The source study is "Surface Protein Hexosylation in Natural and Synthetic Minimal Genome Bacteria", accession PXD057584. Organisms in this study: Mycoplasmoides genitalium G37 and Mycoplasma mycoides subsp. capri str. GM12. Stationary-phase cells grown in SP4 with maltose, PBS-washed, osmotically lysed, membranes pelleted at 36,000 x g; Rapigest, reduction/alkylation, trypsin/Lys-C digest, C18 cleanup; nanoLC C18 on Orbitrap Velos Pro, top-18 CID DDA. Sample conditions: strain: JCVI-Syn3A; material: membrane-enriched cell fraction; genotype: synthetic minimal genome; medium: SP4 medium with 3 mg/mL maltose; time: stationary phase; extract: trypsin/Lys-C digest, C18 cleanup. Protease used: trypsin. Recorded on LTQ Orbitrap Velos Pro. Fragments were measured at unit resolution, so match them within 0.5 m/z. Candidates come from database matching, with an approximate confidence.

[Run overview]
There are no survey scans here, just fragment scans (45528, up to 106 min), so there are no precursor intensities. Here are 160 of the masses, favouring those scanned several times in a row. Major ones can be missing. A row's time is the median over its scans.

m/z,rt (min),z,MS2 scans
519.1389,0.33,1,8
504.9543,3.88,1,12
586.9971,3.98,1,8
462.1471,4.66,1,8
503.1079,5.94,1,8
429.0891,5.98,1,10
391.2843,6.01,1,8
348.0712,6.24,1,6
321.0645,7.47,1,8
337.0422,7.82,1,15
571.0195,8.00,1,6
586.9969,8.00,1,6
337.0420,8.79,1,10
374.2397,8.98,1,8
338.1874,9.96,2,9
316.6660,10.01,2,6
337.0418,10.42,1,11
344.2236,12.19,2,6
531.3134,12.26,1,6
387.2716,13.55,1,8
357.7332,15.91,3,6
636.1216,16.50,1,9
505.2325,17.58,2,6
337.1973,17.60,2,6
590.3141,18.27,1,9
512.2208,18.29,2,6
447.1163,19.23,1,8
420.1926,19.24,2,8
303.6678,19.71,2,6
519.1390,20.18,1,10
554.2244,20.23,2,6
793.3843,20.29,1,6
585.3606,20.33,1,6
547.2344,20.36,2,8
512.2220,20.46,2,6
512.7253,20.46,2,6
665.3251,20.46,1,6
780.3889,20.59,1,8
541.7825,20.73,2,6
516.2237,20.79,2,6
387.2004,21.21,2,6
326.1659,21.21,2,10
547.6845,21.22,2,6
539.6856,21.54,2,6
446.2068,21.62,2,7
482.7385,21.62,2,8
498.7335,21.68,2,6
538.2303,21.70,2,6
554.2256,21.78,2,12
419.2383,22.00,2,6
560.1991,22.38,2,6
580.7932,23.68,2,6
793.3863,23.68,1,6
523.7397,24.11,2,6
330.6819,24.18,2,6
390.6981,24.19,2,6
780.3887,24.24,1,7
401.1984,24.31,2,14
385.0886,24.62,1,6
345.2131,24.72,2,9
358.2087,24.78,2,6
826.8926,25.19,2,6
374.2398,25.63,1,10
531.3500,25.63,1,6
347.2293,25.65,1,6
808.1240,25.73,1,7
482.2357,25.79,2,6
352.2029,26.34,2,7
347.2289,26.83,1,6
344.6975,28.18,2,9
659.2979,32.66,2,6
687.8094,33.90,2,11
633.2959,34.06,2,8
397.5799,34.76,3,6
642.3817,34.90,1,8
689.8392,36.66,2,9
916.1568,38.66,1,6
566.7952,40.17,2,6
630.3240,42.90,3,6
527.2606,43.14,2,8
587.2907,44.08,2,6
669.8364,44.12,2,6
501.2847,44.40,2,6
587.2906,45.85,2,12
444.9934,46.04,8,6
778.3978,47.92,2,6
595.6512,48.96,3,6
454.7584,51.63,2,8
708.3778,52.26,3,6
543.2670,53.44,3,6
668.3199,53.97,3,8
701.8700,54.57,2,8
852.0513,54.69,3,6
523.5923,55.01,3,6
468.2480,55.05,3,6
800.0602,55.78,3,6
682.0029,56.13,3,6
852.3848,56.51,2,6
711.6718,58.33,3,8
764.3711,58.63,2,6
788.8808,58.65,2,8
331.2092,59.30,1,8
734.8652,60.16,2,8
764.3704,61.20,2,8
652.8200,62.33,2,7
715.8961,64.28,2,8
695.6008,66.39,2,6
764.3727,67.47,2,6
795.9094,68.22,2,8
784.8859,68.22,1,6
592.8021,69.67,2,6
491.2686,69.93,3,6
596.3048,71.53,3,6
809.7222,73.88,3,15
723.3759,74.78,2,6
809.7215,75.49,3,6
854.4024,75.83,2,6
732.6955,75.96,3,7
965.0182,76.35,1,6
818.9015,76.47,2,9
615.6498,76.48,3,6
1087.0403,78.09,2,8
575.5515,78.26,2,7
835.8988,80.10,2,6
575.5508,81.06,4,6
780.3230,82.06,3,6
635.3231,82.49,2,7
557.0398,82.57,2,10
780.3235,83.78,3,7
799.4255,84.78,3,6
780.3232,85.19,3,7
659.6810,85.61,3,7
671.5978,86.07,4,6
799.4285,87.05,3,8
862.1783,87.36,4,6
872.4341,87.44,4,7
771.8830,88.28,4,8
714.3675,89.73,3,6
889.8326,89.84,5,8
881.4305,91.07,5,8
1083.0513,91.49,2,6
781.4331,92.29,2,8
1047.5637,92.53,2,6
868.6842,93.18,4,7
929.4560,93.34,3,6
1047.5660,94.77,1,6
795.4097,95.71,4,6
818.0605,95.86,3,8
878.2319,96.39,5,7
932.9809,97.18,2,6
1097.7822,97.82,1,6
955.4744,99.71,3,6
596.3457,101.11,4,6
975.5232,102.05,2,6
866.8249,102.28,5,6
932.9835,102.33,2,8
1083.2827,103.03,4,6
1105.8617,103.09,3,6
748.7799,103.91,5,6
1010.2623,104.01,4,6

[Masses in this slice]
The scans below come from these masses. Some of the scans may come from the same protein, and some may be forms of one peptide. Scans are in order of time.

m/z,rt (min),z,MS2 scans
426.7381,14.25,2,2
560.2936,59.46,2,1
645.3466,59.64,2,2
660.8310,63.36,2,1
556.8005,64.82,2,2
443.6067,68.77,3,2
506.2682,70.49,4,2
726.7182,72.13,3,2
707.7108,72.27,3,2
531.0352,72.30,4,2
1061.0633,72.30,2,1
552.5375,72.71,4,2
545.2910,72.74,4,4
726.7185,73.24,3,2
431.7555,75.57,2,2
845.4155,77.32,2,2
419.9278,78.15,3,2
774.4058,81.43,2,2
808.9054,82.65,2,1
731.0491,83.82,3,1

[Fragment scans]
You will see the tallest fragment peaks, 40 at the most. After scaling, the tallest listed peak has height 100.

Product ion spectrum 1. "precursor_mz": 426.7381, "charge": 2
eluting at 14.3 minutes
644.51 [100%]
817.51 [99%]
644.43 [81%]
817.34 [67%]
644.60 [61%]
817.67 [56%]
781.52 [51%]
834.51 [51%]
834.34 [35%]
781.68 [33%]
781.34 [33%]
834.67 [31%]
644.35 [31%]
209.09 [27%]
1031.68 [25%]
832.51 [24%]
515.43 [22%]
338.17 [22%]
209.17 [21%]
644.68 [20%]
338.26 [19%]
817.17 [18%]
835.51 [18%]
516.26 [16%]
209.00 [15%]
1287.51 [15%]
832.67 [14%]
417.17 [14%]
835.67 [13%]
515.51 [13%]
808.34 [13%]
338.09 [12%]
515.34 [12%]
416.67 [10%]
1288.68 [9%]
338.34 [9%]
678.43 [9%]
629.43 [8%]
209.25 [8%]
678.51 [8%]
Interpreted peaks:
515.43 → y4
644.51 → y5 +E
781.52 → y6 +H
209.09 → b2 +AH
338.17 → b3 +E
678.43 → b6 +QVI
Call: AHEQVIR - 0.90

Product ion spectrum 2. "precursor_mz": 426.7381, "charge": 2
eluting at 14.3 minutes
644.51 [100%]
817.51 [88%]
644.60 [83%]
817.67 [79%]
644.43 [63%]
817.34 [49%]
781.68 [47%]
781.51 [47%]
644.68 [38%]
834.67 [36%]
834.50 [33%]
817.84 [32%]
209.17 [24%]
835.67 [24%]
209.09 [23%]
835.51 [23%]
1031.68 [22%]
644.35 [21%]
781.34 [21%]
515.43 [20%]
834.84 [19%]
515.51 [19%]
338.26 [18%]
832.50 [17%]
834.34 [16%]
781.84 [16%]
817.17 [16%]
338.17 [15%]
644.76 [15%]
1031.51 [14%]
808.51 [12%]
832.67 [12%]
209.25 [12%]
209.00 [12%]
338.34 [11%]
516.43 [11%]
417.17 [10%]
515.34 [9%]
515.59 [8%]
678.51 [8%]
The same precursor as scan 1 and at about the same time. Shared peaks include scan 1's b2, b3, b6, y4, y5 and y6.
Interpreted peaks:
515.43 → y4
644.51 → y5 +E
781.68 → y6 +H
209.17 → b2 +AH
338.26 → b3 +E
678.51 → b6 +QVI
Call: AHEQVIR - 0.90

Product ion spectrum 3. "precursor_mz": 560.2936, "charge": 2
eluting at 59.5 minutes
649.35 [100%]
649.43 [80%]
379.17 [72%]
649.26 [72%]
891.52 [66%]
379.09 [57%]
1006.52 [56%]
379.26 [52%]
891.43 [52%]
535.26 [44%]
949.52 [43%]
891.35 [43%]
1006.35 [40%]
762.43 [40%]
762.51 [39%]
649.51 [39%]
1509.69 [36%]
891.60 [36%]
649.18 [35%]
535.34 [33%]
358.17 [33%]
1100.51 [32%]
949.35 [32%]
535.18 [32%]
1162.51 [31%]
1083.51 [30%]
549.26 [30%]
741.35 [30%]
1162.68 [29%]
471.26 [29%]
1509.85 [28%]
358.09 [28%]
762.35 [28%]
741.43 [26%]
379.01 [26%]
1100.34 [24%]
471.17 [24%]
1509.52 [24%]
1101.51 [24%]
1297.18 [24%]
Interpreted peaks:
379.17 → y3 +GFR
535.26 → y5 +GV
649.35 → y6 +N
762.43 → y7 +I
891.52 → y8 +E
1006.52 → y9 +D
358.17 → b3 +IDE
471.26 → b4 +I
741.35 → b7 +NGV
Call: IDEINGVGFR - 0.99

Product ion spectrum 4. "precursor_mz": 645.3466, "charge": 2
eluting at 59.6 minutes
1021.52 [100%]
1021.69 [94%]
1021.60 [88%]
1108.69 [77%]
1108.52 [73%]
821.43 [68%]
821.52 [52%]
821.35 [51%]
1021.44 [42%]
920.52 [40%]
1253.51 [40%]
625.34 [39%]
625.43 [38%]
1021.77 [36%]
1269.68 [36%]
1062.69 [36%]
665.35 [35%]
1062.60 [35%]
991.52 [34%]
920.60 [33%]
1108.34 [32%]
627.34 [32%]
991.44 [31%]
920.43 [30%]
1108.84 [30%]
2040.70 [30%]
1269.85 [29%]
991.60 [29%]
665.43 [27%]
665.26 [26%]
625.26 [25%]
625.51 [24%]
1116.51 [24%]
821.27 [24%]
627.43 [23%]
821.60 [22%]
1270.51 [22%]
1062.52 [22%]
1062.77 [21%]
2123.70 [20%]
Interpreted peaks:
665.35 → y6
821.43 → y7 +R
920.52 → y8 +V
991.52 → y9 +A
1062.69 → y10 +A
625.34 → b6
1021.52 → b10
1108.69 → b11 +S
Call: INAAVRPEGLSY - 0.99

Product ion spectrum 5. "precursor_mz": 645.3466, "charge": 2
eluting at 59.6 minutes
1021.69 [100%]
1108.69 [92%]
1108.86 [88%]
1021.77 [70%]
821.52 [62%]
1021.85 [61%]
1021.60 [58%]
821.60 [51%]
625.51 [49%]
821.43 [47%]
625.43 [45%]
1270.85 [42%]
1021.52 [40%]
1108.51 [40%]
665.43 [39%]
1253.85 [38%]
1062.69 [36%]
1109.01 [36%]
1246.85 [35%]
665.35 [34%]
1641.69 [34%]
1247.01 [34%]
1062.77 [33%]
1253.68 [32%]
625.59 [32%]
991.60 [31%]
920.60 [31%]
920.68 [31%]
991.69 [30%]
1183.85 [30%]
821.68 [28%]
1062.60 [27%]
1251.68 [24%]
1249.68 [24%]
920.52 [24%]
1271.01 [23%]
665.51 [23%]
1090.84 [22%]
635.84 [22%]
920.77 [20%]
The same precursor as scan 4 and at about the same time. Shared peaks include scan 4's b6, b10, b11, y6, y7, y8, y9 and y10.
Interpreted peaks:
665.43 → y6
821.52 → y7 +R
920.60 → y8 +V
991.60 → y9 +A
1062.69 → y10 +A
625.51 → b6
1021.69 → b10
1108.69 → b11 +S
1090.84 → b11-H2O
Call: INAAVRPEGLSY - 0.99

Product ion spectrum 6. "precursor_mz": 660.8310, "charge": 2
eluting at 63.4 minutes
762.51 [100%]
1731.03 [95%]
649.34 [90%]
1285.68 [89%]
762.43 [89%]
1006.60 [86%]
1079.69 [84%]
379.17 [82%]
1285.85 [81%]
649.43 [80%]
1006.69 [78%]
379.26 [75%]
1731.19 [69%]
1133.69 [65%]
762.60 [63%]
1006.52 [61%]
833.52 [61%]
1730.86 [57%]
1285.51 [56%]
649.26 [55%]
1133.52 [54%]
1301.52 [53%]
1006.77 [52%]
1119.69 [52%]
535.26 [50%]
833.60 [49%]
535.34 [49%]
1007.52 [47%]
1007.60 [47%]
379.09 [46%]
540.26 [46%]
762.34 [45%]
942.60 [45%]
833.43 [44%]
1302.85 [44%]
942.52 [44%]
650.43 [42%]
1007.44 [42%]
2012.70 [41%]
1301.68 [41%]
Compared with scan 3, this peptide measures about 201.07 Da heavier. Shared peaks include that scan's y3, y5, y6, y7 and y9. Shifted by that mass: that scan's b7 to 942.60 (b9 here).
Interpreted peaks:
379.17 → y3 +GFR
535.26 → y5 +GV
649.34 → y6 +N
762.51 → y7 +I
1006.60 → y9 +DE
1119.69 → y10 +I
942.60 → b9
Call: SNIDEINGVGFR - 0.90

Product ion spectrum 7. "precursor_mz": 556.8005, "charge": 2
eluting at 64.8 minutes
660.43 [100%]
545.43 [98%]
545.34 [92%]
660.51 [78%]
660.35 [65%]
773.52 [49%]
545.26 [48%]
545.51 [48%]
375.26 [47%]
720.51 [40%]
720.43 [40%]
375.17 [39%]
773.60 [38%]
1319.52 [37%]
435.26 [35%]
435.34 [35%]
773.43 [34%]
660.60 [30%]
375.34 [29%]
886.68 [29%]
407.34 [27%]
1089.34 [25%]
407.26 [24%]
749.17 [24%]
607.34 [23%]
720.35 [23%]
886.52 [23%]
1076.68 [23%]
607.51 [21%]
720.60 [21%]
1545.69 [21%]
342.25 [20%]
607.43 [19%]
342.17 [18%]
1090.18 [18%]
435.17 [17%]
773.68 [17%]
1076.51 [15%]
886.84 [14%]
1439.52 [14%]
Interpreted peaks:
375.26 → y3 +AER
545.43 → y5 +GL
660.43 → y6 +D
773.52 → y7 +L
886.68 → y8 +I
435.26 → b4-H2O
607.34 → b6-H2O
720.51 → b7-H2O
Call: EPILDGLAER - 0.99

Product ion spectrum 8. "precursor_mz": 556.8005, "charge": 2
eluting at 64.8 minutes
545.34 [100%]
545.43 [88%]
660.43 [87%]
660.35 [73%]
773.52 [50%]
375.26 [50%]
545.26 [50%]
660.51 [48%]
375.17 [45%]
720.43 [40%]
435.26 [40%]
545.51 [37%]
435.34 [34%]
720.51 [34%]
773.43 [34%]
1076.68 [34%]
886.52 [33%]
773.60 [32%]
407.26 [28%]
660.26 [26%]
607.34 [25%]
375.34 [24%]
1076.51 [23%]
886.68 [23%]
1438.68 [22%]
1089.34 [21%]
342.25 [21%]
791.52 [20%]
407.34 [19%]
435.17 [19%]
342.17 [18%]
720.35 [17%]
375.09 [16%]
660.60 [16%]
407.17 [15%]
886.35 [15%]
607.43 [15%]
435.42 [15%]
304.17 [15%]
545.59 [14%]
Same precursor as scan 7 and at about the same time. Recurring here: scan 7's y3, y5, y6, y7 and y8.
Interpreted peaks:
304.17 → y2 +ER
375.26 → y3 +A
545.34 → y5 +GL
660.43 → y6 +D
773.52 → y7 +L
886.52 → y8 +I
435.26 → b4-H2O
607.34 → b6-H2O
720.43 → b7-H2O
791.52 → b8-H2O
Call: EPILDGLAER - 0.99

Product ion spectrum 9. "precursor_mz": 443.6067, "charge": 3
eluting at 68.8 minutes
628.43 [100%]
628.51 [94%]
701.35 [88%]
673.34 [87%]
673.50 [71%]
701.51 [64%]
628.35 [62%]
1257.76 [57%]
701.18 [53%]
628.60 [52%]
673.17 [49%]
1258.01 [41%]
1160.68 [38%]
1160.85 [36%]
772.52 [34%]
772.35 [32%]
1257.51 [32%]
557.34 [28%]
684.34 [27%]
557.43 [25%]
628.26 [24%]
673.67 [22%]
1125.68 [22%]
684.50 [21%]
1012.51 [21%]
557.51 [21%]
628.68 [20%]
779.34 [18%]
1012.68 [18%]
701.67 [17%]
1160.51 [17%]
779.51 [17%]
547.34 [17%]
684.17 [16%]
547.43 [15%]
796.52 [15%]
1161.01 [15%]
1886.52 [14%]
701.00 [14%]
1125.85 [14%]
Interpreted peaks:
557.34 → y5
628.43 → y6 +A
796.52 → y8 +PA
1160.68 → y11 +LHN
1257.76 → y12 +P
701.35 → b7
772.52 → b8 +A
779.51 → y8-NH3
684.34 → b7-NH3
Call: APLHNPAAIIAIK - 0.35

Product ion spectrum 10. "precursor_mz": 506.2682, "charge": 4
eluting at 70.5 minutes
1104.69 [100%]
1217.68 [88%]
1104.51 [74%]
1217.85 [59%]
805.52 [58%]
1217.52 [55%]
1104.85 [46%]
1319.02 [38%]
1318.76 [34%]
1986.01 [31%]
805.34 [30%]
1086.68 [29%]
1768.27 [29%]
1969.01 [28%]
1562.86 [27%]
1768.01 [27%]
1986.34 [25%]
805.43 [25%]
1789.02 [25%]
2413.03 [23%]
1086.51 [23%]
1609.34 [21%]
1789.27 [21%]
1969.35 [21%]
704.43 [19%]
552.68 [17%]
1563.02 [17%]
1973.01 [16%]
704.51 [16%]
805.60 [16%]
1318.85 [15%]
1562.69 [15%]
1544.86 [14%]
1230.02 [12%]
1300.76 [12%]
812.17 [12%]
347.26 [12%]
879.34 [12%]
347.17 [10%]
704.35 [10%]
Interpreted peaks:
347.26 → y3 +LSK
704.43 → y6 +DEI
805.52 → y7 +T
1104.69 → b11
1217.68 → b12 +I
1319.02 → b13 +T
1562.86 → b15 +DE
1789.02 → b17 +IL
1768.01 → y17-H2O
1086.68 → b11-H2O
1300.76 → b13-H2O
1544.86 → b15-H2O
552.68 → b11²⁺ or y15-NH3³⁺
Call: VHGGEISHSSIITDEILSK - 0.85

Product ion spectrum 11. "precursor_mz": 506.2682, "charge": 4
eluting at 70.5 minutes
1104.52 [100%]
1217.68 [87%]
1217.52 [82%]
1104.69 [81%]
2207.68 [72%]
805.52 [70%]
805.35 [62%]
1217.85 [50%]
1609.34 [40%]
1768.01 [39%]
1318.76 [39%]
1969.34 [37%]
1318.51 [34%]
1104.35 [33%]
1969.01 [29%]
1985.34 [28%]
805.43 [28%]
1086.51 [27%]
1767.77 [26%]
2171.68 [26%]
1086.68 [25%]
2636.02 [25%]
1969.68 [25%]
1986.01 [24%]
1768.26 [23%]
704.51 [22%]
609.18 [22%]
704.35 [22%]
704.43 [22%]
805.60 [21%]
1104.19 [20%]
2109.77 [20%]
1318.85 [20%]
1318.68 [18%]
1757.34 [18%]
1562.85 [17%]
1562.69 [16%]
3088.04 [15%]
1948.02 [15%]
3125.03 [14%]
The same precursor as scan 10 and at about the same time. Shared peaks include that scan's b11, b12, b13, b15, y6 and y7.
Interpreted peaks:
704.51 → y6
805.52 → y7 +T
1104.52 → b11
1217.68 → b12 +I
609.18 → b12²⁺
1318.76 → b13 +T
1562.85 → b15 +DE
1767.77 → y17-H2O
1086.51 → b11-H2O
Call: VHGGEISHSSIITDEILSK - 0.55

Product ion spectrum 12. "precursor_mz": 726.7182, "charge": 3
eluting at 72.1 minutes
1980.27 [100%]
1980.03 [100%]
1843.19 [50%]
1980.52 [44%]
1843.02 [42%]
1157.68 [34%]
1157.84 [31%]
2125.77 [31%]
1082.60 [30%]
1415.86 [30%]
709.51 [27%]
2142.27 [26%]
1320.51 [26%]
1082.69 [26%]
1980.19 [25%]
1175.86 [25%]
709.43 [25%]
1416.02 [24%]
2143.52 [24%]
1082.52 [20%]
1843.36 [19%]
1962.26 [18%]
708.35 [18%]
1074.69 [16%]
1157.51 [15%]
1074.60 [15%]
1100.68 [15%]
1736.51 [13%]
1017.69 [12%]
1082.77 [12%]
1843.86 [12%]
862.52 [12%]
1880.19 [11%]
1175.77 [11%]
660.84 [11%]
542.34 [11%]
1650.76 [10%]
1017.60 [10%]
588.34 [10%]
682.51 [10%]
Interpreted peaks:
862.52 → y7
1175.86 → y10 +SII
588.34 → y10²⁺
1843.19 → y17
1980.27 → y18 +H
660.84 → y18³⁺
709.51 → b14²⁺
1962.26 → y18-H2O
Call: VVHGGEISHSSIITDE[+57.0215]ILSK - 0.20 / VVHGGEISHSSIITD[+57.0215]EILSK - 0.15
Positional isomers that this scan does not fully resolve.

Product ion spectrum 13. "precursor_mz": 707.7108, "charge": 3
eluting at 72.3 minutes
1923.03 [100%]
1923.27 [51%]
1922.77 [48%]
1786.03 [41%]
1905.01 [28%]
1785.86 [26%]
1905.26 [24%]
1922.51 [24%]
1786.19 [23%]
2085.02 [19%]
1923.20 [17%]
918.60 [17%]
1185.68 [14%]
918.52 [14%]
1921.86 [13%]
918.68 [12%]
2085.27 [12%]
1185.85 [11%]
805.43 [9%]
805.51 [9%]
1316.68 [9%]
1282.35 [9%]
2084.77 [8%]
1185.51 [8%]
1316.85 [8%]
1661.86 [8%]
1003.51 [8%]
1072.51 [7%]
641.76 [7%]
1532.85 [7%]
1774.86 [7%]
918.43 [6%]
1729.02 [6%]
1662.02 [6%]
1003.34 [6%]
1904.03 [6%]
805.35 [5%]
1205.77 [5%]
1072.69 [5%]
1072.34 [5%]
Compared with scan 10, the neutral mass is about 99.07 Da heavier. Recurring here: scan 10's y7. Moved by the same mass: that scan's b12 to 1316.68 (b13 here), b15 to 1661.86 (b16 here).
Interpreted peaks:
805.43 → y7
918.60 → y8 +I
1205.77 → y11 +SSI
1729.02 → y16
1786.03 → y17 +G
1923.03 → y18 +H
641.76 → y18³⁺
1003.51 → b10
1316.68 → b13 +SII
1532.85 → b15 +TD
1661.86 → b16 +E
1774.86 → b17 +I
1905.01 → y18-H2O
1072.51 → b11-H2O
1185.68 → b12-H2O
Call: VVHGGEISHSSIITDEILSK - 0.99

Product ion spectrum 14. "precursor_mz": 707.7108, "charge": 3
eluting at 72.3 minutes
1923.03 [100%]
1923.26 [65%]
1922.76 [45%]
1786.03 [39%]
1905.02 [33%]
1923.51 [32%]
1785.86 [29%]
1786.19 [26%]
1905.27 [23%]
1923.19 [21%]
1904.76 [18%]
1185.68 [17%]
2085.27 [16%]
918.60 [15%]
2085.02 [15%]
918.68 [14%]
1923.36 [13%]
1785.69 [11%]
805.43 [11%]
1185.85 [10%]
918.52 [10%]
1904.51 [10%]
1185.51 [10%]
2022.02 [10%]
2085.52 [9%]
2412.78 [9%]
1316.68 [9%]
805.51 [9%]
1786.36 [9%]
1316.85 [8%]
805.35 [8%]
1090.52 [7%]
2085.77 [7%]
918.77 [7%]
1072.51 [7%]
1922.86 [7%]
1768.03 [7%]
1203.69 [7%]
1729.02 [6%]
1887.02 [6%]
Same precursor as scan 13 and at about the same time. Shared peaks include that scan's b13, y7, y8, y16, y17 and y18.
Interpreted peaks:
805.43 → y7
918.60 → y8 +I
1729.02 → y16
1786.03 → y17 +G
1923.03 → y18 +H
2022.02 → y19 +V
1090.52 → b11
1203.69 → b12 +I
1316.68 → b13 +I
1768.03 → y17-H2O
1072.51 → b11-H2O
1185.68 → b12-H2O
Call: VVHGGEISHSSIITDEILSK - 0.90

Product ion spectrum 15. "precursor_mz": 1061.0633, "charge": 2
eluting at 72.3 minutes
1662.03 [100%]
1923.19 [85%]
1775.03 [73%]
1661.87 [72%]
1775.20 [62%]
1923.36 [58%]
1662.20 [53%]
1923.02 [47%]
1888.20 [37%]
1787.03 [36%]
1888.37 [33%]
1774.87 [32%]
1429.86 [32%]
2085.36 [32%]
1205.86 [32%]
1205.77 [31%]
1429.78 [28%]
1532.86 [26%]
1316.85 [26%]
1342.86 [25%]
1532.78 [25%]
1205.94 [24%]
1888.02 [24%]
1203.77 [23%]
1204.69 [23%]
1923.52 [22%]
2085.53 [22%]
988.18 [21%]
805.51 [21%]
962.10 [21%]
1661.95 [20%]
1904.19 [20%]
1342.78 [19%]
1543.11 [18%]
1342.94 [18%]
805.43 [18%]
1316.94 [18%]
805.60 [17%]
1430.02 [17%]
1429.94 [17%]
The same neutral mass as scan 13, in a different charge state and at about the same time. Recurring here: scan 13's b13, b15, b16, b17, y7, y11 and y18.
Interpreted peaks:
805.51 → y7
1205.86 → y11
1342.86 → y12 +H
1429.86 → y13 +S
1543.11 → y14 +I
1923.19 → y18
962.10 → y18²⁺
1203.77 → b12
1316.85 → b13 +I
1532.86 → b15 +TD
1662.03 → b16 +E
1775.03 → b17 +I
1888.20 → b18 +L
988.18 → b19²⁺ +S
Call: VVHGGEISHSSIITDEILSK - 0.99

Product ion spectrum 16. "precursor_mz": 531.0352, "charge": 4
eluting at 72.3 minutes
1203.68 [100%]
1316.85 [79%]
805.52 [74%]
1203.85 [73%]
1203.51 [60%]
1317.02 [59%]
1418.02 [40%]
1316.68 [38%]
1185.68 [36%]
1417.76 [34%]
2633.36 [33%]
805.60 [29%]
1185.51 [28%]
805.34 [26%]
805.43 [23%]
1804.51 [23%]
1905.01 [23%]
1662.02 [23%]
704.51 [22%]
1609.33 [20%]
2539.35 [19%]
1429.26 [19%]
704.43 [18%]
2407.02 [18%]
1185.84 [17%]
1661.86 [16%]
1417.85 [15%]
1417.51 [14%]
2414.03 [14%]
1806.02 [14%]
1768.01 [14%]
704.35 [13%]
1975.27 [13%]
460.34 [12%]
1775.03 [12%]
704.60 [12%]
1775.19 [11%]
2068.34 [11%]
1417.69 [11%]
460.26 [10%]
The same neutral mass as scan 15, in a different charge state and at about the same time. Recurring here: scan 15's b12, b13, b16, b17 and y7.
Interpreted peaks:
460.34 → y4
704.51 → y6 +DE
805.52 → y7 +T
1203.68 → b12
1316.85 → b13 +I
1418.02 → b14 +T
1662.02 → b16 +DE
1775.03 → b17 +I
1975.27 → b19 +LS
1768.01 → y17-H2O
1905.01 → y18-H2O
1185.68 → b12-H2O
Call: VVHGGEISHSSIITDEILSK - 0.90

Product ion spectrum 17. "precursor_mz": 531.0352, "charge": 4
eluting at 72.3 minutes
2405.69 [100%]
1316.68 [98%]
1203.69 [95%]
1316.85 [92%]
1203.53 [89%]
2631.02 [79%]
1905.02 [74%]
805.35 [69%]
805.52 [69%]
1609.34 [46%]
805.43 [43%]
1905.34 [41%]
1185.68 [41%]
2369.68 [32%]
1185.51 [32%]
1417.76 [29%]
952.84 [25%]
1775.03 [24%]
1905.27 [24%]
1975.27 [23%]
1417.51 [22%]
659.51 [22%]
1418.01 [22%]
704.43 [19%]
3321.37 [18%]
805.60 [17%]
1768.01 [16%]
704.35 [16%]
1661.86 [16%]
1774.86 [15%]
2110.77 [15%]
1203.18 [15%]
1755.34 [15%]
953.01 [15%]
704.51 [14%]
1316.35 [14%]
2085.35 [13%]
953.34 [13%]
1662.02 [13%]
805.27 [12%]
Same precursor as scan 16 and at about the same time. Shared peaks include that scan's b12, b13, b14, b16, b17, b19, y6 and y7.
Interpreted peaks:
704.43 → y6
805.35 → y7 +T
1203.69 → b12
1316.68 → b13 +I
1417.76 → b14 +T
1661.86 → b16 +DE
1775.03 → b17 +I
1975.27 → b19 +LS
1768.01 → y17-H2O
953.01 → y18-H2O²⁺
1185.68 → b12-H2O
Call: VVHGGEISHSSIITDEILSK - 0.90

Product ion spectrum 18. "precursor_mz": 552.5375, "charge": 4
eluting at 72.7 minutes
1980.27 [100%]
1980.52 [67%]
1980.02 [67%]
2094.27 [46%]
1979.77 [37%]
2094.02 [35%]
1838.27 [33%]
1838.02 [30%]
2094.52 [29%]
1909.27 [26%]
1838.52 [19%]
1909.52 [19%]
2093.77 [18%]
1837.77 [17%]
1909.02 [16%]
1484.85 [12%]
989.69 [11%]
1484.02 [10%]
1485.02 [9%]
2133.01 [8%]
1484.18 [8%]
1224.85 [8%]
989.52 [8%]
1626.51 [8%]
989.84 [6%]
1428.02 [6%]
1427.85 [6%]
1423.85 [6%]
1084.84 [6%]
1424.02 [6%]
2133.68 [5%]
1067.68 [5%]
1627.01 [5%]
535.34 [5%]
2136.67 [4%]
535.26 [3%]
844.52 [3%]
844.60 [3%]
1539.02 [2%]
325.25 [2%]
Compared with scan 4, the neutral mass is about 917.44 Da heavier. Moved by the same mass: that scan's y8 to 1838.27 (y16 here), y9 to 1909.27 (y17 here), y10 to 1980.27 (y18 here).
Interpreted peaks:
1838.27 → y16
1909.27 → y17 +A
1980.27 → y18 +A
2094.27 → y19 +N
Call: INAAVRPEGLSYSTFM[+15.9949]HGLK - 0.60

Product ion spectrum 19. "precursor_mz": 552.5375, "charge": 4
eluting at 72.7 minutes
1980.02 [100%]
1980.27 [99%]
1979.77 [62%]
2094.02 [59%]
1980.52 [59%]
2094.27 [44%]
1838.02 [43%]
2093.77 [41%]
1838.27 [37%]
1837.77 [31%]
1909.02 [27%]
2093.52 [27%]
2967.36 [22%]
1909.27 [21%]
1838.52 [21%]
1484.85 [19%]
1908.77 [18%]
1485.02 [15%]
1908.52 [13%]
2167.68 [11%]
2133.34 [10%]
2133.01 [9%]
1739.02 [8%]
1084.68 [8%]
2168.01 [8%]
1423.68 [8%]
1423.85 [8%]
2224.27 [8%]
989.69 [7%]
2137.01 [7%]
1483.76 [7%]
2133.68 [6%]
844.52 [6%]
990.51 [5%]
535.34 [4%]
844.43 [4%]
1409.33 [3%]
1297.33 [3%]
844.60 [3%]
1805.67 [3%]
Against scan 4, the neutral mass is about 917.44 Da heavier. Moved by the same mass: that scan's y7 to 1739.02 (y15 here), y8 to 1838.02 (y16 here), y9 to 1909.02 (y17 here), y10 to 1980.02 (y18 here).
Interpreted peaks:
1739.02 → y15
1838.02 → y16 +V
1909.02 → y17 +A
1980.02 → y18 +A
2094.02 → y19 +N
Call: INAAVRPEGLSYSTFM[+15.9949]HGLK - 0.90

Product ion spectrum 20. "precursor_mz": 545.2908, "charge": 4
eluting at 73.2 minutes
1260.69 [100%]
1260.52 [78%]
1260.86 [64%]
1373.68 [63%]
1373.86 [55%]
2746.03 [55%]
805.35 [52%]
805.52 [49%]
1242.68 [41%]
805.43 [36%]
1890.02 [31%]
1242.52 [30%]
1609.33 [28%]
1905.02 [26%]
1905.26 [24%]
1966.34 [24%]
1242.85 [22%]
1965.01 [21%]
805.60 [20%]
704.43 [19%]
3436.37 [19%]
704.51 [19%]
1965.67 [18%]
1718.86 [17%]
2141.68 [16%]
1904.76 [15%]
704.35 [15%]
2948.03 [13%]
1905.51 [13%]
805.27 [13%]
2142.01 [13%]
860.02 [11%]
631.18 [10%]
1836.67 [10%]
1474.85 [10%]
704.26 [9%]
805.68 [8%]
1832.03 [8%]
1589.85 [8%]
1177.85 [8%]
Interpreted peaks:
704.43 → y6
805.35 → y7 +T
1260.69 → b12
631.18 → b12²⁺
1373.68 → b13 +I
1474.85 → b14 +T
1589.85 → b15 +D
1718.86 → b16 +E
860.02 → b16²⁺
1832.03 → b17 +I
1905.02 → y18-H2O
1242.68 → b12-H2O
Call: [+57.0215]-VVHGGEISHSSIITDEILSK - 0.20 / VVHGGEISH[+57.0215]SSIITDEILSK - 0.05 / VVH[+57.0215]GGEISHSSIITDEILSK - 0.05
Positional isomers that this scan does not fully resolve.

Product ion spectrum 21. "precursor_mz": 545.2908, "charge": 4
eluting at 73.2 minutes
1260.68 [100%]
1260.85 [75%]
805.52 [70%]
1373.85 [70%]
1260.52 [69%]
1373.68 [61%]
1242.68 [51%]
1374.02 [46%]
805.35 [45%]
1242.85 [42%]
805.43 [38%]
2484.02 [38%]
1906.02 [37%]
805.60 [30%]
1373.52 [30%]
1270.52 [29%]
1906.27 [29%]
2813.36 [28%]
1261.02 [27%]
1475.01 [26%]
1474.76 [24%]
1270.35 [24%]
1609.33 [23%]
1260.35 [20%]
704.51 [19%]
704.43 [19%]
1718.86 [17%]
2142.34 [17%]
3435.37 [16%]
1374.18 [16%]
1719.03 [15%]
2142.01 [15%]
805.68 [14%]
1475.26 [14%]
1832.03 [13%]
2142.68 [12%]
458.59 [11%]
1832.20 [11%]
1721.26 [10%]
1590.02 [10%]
Interpreted peaks:
704.51 → y6
805.52 → y7 +T
1260.68 → b12
1373.85 → b13 +I
458.59 → b13³⁺
1475.01 → b14 +T
1590.02 → b15 +D
1718.86 → b16 +E
1832.03 → b17 +I
1906.02 → y18-NH3
1242.68 → b12-H2O
Call: [+57.0215]-VVHGGEISHSSIITDEILSK - 0.15 / VVHGGEISH[+57.0215]SSIITDEILSK - 0.05 / VVH[+57.0215]GGEISHSSIITDEILSK - 0.05
Positional isomers that this scan does not fully resolve.

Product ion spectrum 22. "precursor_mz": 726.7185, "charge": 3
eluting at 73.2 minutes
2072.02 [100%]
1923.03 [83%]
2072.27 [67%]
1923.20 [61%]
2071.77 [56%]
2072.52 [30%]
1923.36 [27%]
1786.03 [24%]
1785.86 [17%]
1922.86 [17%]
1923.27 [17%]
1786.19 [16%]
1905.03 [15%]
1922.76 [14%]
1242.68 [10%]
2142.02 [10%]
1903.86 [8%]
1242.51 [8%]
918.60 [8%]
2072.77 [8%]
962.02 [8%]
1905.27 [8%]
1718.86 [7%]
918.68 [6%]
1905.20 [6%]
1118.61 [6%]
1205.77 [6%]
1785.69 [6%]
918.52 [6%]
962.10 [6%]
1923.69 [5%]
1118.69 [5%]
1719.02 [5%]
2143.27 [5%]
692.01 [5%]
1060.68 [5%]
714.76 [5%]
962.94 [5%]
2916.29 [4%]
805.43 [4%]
Interpreted peaks:
805.43 → y7
918.60 → y8 +I
1118.61 → y10 +SI
1205.77 → y11 +S
1786.03 → y17
1923.03 → y18 +H
962.02 → y18²⁺
1060.68 → b10
1718.86 → b16
1905.03 → y18-H2O
1242.68 → b12-H2O
Call: [+57.0215]-VVHGGEISHSSIITDEILSK - 0.35

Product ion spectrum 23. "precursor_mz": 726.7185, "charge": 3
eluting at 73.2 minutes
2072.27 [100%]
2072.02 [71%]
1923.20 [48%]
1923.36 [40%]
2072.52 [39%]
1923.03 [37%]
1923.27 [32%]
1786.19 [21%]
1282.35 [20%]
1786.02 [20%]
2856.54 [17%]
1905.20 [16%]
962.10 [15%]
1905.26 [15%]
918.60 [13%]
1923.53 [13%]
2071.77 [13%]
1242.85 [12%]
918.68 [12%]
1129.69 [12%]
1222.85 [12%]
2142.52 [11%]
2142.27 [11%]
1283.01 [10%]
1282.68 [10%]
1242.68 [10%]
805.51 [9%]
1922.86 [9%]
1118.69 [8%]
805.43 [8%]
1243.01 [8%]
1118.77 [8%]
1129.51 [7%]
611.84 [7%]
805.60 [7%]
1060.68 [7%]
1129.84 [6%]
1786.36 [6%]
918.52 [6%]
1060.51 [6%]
Interpreted peaks:
805.51 → y7
918.60 → y8 +I
1118.69 → y10 +SI
1786.19 → y17
1923.20 → y18 +H
962.10 → y18²⁺
1060.68 → b10
1905.20 → y18-H2O
1129.69 → b11-H2O
1242.85 → b12-H2O
Call: [+57.0215]-VVHGGEISHSSIITDEILSK - 0.35

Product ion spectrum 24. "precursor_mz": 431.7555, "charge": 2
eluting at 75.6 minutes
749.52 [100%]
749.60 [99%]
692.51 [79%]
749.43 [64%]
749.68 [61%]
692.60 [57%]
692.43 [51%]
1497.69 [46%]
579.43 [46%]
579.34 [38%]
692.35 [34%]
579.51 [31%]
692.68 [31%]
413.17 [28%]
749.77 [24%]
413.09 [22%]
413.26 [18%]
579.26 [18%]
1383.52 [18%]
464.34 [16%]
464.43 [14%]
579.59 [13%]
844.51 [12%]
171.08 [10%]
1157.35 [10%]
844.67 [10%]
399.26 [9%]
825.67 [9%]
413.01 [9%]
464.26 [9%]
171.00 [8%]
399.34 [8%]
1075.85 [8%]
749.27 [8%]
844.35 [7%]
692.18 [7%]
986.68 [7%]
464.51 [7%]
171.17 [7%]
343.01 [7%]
Interpreted peaks:
464.34 → y4
579.43 → y5 +D
692.51 → y6 +I
749.52 → y7 +G
171.08 → b2 +IG
399.26 → b4 +ID
Call: IGIDGFLK - 0.90

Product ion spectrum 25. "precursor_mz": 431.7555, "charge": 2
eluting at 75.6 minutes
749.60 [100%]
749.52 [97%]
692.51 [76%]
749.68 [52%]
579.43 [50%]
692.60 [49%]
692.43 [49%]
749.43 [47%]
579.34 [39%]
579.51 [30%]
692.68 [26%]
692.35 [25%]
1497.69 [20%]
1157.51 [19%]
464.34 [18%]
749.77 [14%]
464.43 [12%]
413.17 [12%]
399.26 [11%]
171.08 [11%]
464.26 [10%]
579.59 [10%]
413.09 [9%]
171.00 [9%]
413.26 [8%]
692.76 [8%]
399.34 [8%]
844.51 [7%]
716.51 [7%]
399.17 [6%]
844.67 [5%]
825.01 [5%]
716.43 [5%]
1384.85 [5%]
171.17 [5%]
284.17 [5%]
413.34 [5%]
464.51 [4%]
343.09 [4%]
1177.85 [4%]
The same precursor as scan 24 and at about the same time. Shared peaks include scan 24's b2, b4, y4, y5, y6 and y7.
Interpreted peaks:
464.34 → y4
579.43 → y5 +D
692.51 → y6 +I
749.60 → y7 +G
171.08 → b2 +IG
284.17 → b3 +I
399.26 → b4 +D
716.51 → b7 +GFL
Call: IGIDGFLK - 0.90

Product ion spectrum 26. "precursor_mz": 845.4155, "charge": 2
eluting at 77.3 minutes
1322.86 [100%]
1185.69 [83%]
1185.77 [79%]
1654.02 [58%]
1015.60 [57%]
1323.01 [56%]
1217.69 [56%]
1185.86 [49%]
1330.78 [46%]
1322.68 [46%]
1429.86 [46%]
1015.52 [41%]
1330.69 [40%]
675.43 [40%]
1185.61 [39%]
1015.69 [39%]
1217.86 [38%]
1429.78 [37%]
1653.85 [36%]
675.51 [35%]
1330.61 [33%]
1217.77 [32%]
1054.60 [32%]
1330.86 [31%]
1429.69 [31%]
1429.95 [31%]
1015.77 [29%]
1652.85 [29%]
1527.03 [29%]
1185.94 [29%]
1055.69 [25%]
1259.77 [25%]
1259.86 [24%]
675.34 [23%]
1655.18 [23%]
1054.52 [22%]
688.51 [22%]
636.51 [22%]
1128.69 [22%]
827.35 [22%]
Interpreted peaks:
636.51 → y5
1015.60 → y8 +SYE
1128.69 → y9 +I
1185.69 → y10 +G
1322.86 → y11 +H
1527.03 → y13 +GF
675.43 → b6
1054.60 → b9 +SYE
1217.69 → b10 +Y
1330.78 → b11 +I
1429.86 → b12 +V
1055.69 → b9 iso1
Call: YGFHGISYEYIVNK - 0.99

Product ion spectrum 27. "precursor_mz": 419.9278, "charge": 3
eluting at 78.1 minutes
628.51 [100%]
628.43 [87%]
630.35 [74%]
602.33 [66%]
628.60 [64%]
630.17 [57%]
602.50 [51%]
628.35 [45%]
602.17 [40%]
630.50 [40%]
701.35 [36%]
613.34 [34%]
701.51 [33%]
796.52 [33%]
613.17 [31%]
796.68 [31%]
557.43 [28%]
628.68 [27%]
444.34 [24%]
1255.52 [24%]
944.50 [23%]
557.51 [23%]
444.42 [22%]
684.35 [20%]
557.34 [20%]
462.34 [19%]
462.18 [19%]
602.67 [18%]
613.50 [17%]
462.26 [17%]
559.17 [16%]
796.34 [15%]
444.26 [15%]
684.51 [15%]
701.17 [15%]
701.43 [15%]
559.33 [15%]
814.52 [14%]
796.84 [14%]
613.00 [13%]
Interpreted peaks:
444.34 → y4
557.43 → y5 +I
628.51 → y6 +A
796.52 → y8 +PA
462.34 → b4
559.17 → b5 +P
630.35 → b6 +A
701.35 → b7 +A
814.52 → b8 +I
Call: PLHNPAAIIAIK - 0.80

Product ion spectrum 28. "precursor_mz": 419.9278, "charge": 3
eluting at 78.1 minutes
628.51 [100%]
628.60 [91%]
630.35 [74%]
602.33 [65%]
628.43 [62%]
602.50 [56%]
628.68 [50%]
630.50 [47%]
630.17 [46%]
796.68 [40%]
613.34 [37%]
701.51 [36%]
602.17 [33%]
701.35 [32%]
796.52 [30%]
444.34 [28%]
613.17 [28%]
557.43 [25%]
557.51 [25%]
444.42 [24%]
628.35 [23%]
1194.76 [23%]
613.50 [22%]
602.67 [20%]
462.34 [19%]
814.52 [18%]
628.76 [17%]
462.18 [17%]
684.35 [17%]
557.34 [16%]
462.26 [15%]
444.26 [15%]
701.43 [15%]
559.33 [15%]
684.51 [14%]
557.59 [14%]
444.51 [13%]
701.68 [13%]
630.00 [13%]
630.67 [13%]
Interpreted peaks:
444.34 → y4
557.43 → y5 +I
628.51 → y6 +A
796.68 → y8 +PA
462.34 → b4
559.33 → b5 +P
630.35 → b6 +A
701.51 → b7 +A
814.52 → b8 +I
Call: PLHNPAAIIAIK - 0.75

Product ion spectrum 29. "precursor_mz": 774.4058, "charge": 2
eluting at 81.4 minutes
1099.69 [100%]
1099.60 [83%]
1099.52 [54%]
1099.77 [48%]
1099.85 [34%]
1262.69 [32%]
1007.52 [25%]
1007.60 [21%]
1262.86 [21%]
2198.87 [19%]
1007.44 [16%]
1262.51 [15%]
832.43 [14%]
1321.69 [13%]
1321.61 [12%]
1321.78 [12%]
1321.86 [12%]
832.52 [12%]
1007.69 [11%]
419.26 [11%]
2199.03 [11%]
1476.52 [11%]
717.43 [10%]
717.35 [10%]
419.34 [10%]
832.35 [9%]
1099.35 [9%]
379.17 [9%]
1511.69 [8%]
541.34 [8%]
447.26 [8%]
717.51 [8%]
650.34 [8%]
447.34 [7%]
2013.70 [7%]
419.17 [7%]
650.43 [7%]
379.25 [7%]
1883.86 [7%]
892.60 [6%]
Interpreted peaks:
379.17 → y3 +GFR
650.34 → y6 +N[+0.9840]GV
892.60 → y8 +EI
1007.52 → y9 +D
1321.69 → y12 +SNI
541.34 → b5
Call: IISNIDEIN[+0.9840]GVGFR - 0.75

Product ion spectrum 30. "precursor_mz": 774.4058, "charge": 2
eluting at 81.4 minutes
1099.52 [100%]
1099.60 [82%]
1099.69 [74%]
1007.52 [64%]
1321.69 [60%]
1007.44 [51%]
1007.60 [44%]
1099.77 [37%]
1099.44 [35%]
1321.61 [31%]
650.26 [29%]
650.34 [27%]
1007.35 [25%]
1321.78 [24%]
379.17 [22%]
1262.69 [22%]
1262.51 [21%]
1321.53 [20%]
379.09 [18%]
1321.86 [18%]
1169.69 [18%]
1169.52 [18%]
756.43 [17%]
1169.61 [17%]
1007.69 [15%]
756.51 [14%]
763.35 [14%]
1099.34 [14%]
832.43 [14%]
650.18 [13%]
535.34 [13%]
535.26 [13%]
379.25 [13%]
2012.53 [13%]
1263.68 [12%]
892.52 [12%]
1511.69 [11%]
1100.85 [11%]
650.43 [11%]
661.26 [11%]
Compared with scan 6, the neutral mass is about 227.15 Da heavier. The peaks in common include scan 6's y3 and y5. Moved by the same mass: that scan's b9 to 1169.69 (b11 here).
Interpreted peaks:
379.17 → y3 +GFR
535.34 → y5 +GV
650.26 → y6 +N[+0.9840]
763.35 → y7 +I
892.52 → y8 +E
1007.52 → y9 +D
1321.69 → y12 +SNI
661.26 → y12²⁺
1169.69 → b11
Call: IISNIDEIN[+0.9840]GVGFR - 0.90

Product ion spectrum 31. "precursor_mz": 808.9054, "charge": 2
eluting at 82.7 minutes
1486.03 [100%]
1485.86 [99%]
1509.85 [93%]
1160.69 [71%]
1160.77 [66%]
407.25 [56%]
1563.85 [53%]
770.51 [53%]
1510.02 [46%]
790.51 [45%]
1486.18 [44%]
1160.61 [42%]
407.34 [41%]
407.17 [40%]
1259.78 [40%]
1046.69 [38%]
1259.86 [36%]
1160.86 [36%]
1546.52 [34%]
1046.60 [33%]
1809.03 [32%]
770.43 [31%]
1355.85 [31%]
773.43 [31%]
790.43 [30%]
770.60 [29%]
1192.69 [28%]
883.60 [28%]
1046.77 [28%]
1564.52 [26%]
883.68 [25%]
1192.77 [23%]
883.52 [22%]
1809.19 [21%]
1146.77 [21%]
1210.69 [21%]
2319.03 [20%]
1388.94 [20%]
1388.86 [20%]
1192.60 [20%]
Interpreted peaks:
407.25 → y3 +PYK
770.51 → y6 +YTV
883.60 → y7 +L
1046.69 → y8 +Y
1160.69 → y9 +N
1259.78 → y10 +V
1388.94 → y11 +E
1486.03 → y12 +P
1210.69 → b10
1192.69 → b10-H2O
Call: MPEVNYLYTVPYK - 0.99

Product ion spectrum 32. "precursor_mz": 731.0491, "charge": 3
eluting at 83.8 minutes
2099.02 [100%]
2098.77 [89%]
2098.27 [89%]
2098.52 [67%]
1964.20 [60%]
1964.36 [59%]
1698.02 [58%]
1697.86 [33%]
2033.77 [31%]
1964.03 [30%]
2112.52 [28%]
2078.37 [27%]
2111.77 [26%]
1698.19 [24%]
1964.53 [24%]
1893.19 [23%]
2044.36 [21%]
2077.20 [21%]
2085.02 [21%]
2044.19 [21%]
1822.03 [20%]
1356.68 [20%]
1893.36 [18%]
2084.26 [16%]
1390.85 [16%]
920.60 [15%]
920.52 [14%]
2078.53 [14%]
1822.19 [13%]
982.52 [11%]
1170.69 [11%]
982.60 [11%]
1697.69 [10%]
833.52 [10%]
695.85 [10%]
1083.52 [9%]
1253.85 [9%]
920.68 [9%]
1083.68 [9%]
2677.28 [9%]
Against scan 19, the neutral mass is about 16.00 Da lighter. Moved by the same mass: scan 19's y16 to 1822.03, y17 to 1893.19, y18 to 1964.20.
Interpreted peaks:
833.52 → y7
920.60 → y8 +S
1083.52 → y9 +Y
1170.69 → y10 +S
1822.03 → y16
1893.19 → y17 +A
1964.20 → y18 +A
982.52 → y18²⁺
1253.85 → b12-H2O
Call: INAAVRPEGLSYSTFMHGLK - 0.90

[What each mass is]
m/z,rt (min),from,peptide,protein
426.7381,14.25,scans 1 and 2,AHEQVIR,rplT
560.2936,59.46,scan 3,IDEINGVGFR,ackA
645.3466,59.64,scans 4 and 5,INAAVRPEGLSY,rplT
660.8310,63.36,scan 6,SNIDEINGVGFR,ackA
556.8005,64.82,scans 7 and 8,EPILDGLAER,ackA
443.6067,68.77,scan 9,APLHNPAAIIAIK (only a guess),"ackA, if the peptide is right"
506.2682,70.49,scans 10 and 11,VHGGEISHSSIITDEILSK,ackA
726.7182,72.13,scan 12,VVHGGEISHSSIITDE[+57.0215]ILSK (only a guess),"ackA, if the peptide is right"
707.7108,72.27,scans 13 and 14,VVHGGEISHSSIITDEILSK,ackA
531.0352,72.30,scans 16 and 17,VVHGGEISHSSIITDEILSK,ackA
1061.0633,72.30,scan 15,VVHGGEISHSSIITDEILSK,ackA
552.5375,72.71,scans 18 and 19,INAAVRPEGLSYSTFM[+15.9949]HGLK,rplT
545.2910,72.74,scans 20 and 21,[+57.0215]-VVHGGEISHSSIITDEILSK (only a guess),"ackA, if the peptide is right"
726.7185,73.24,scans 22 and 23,[+57.0215]-VVHGGEISHSSIITDEILSK (only a guess),"ackA, if the peptide is right"
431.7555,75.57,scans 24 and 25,IGIDGFLK,ackA
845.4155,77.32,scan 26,YGFHGISYEYIVNK,ackA
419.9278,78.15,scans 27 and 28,PLHNPAAIIAIK (uncertain),"ackA, if the peptide is right"
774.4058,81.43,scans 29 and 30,IISNIDEIN[+0.9840]GVGFR,ackA
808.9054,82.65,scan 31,MPEVNYLYTVPYK,ackA
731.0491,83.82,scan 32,INAAVRPEGLSYSTFMHGLK,rplT

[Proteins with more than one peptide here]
- Scans 1, 2, 4, 5, 19 and 32: 3 peptides of Large ribosomal subunit protein bL20 (rplT, Q6MU20, Mycoplasma mycoides). These scans cover residues 37-43 and 67-86 of its 121 residues. Scan 18 may belong here too.
- Scans 3, 6, 7, 8, 10, 13, 14, 15, 16, 17, 24, 25, 26, 30 and 31: 9 peptides of Acetate kinase (ackA, Q6MTX5, Mycoplasma mycoides). These scans cover residues 24-41, 74-107, 150-162 and 172-185 of its 393 residues. Scans 9, 11, 12, 20, 21, 22, 23, 27, 28 and 29 may belong here too.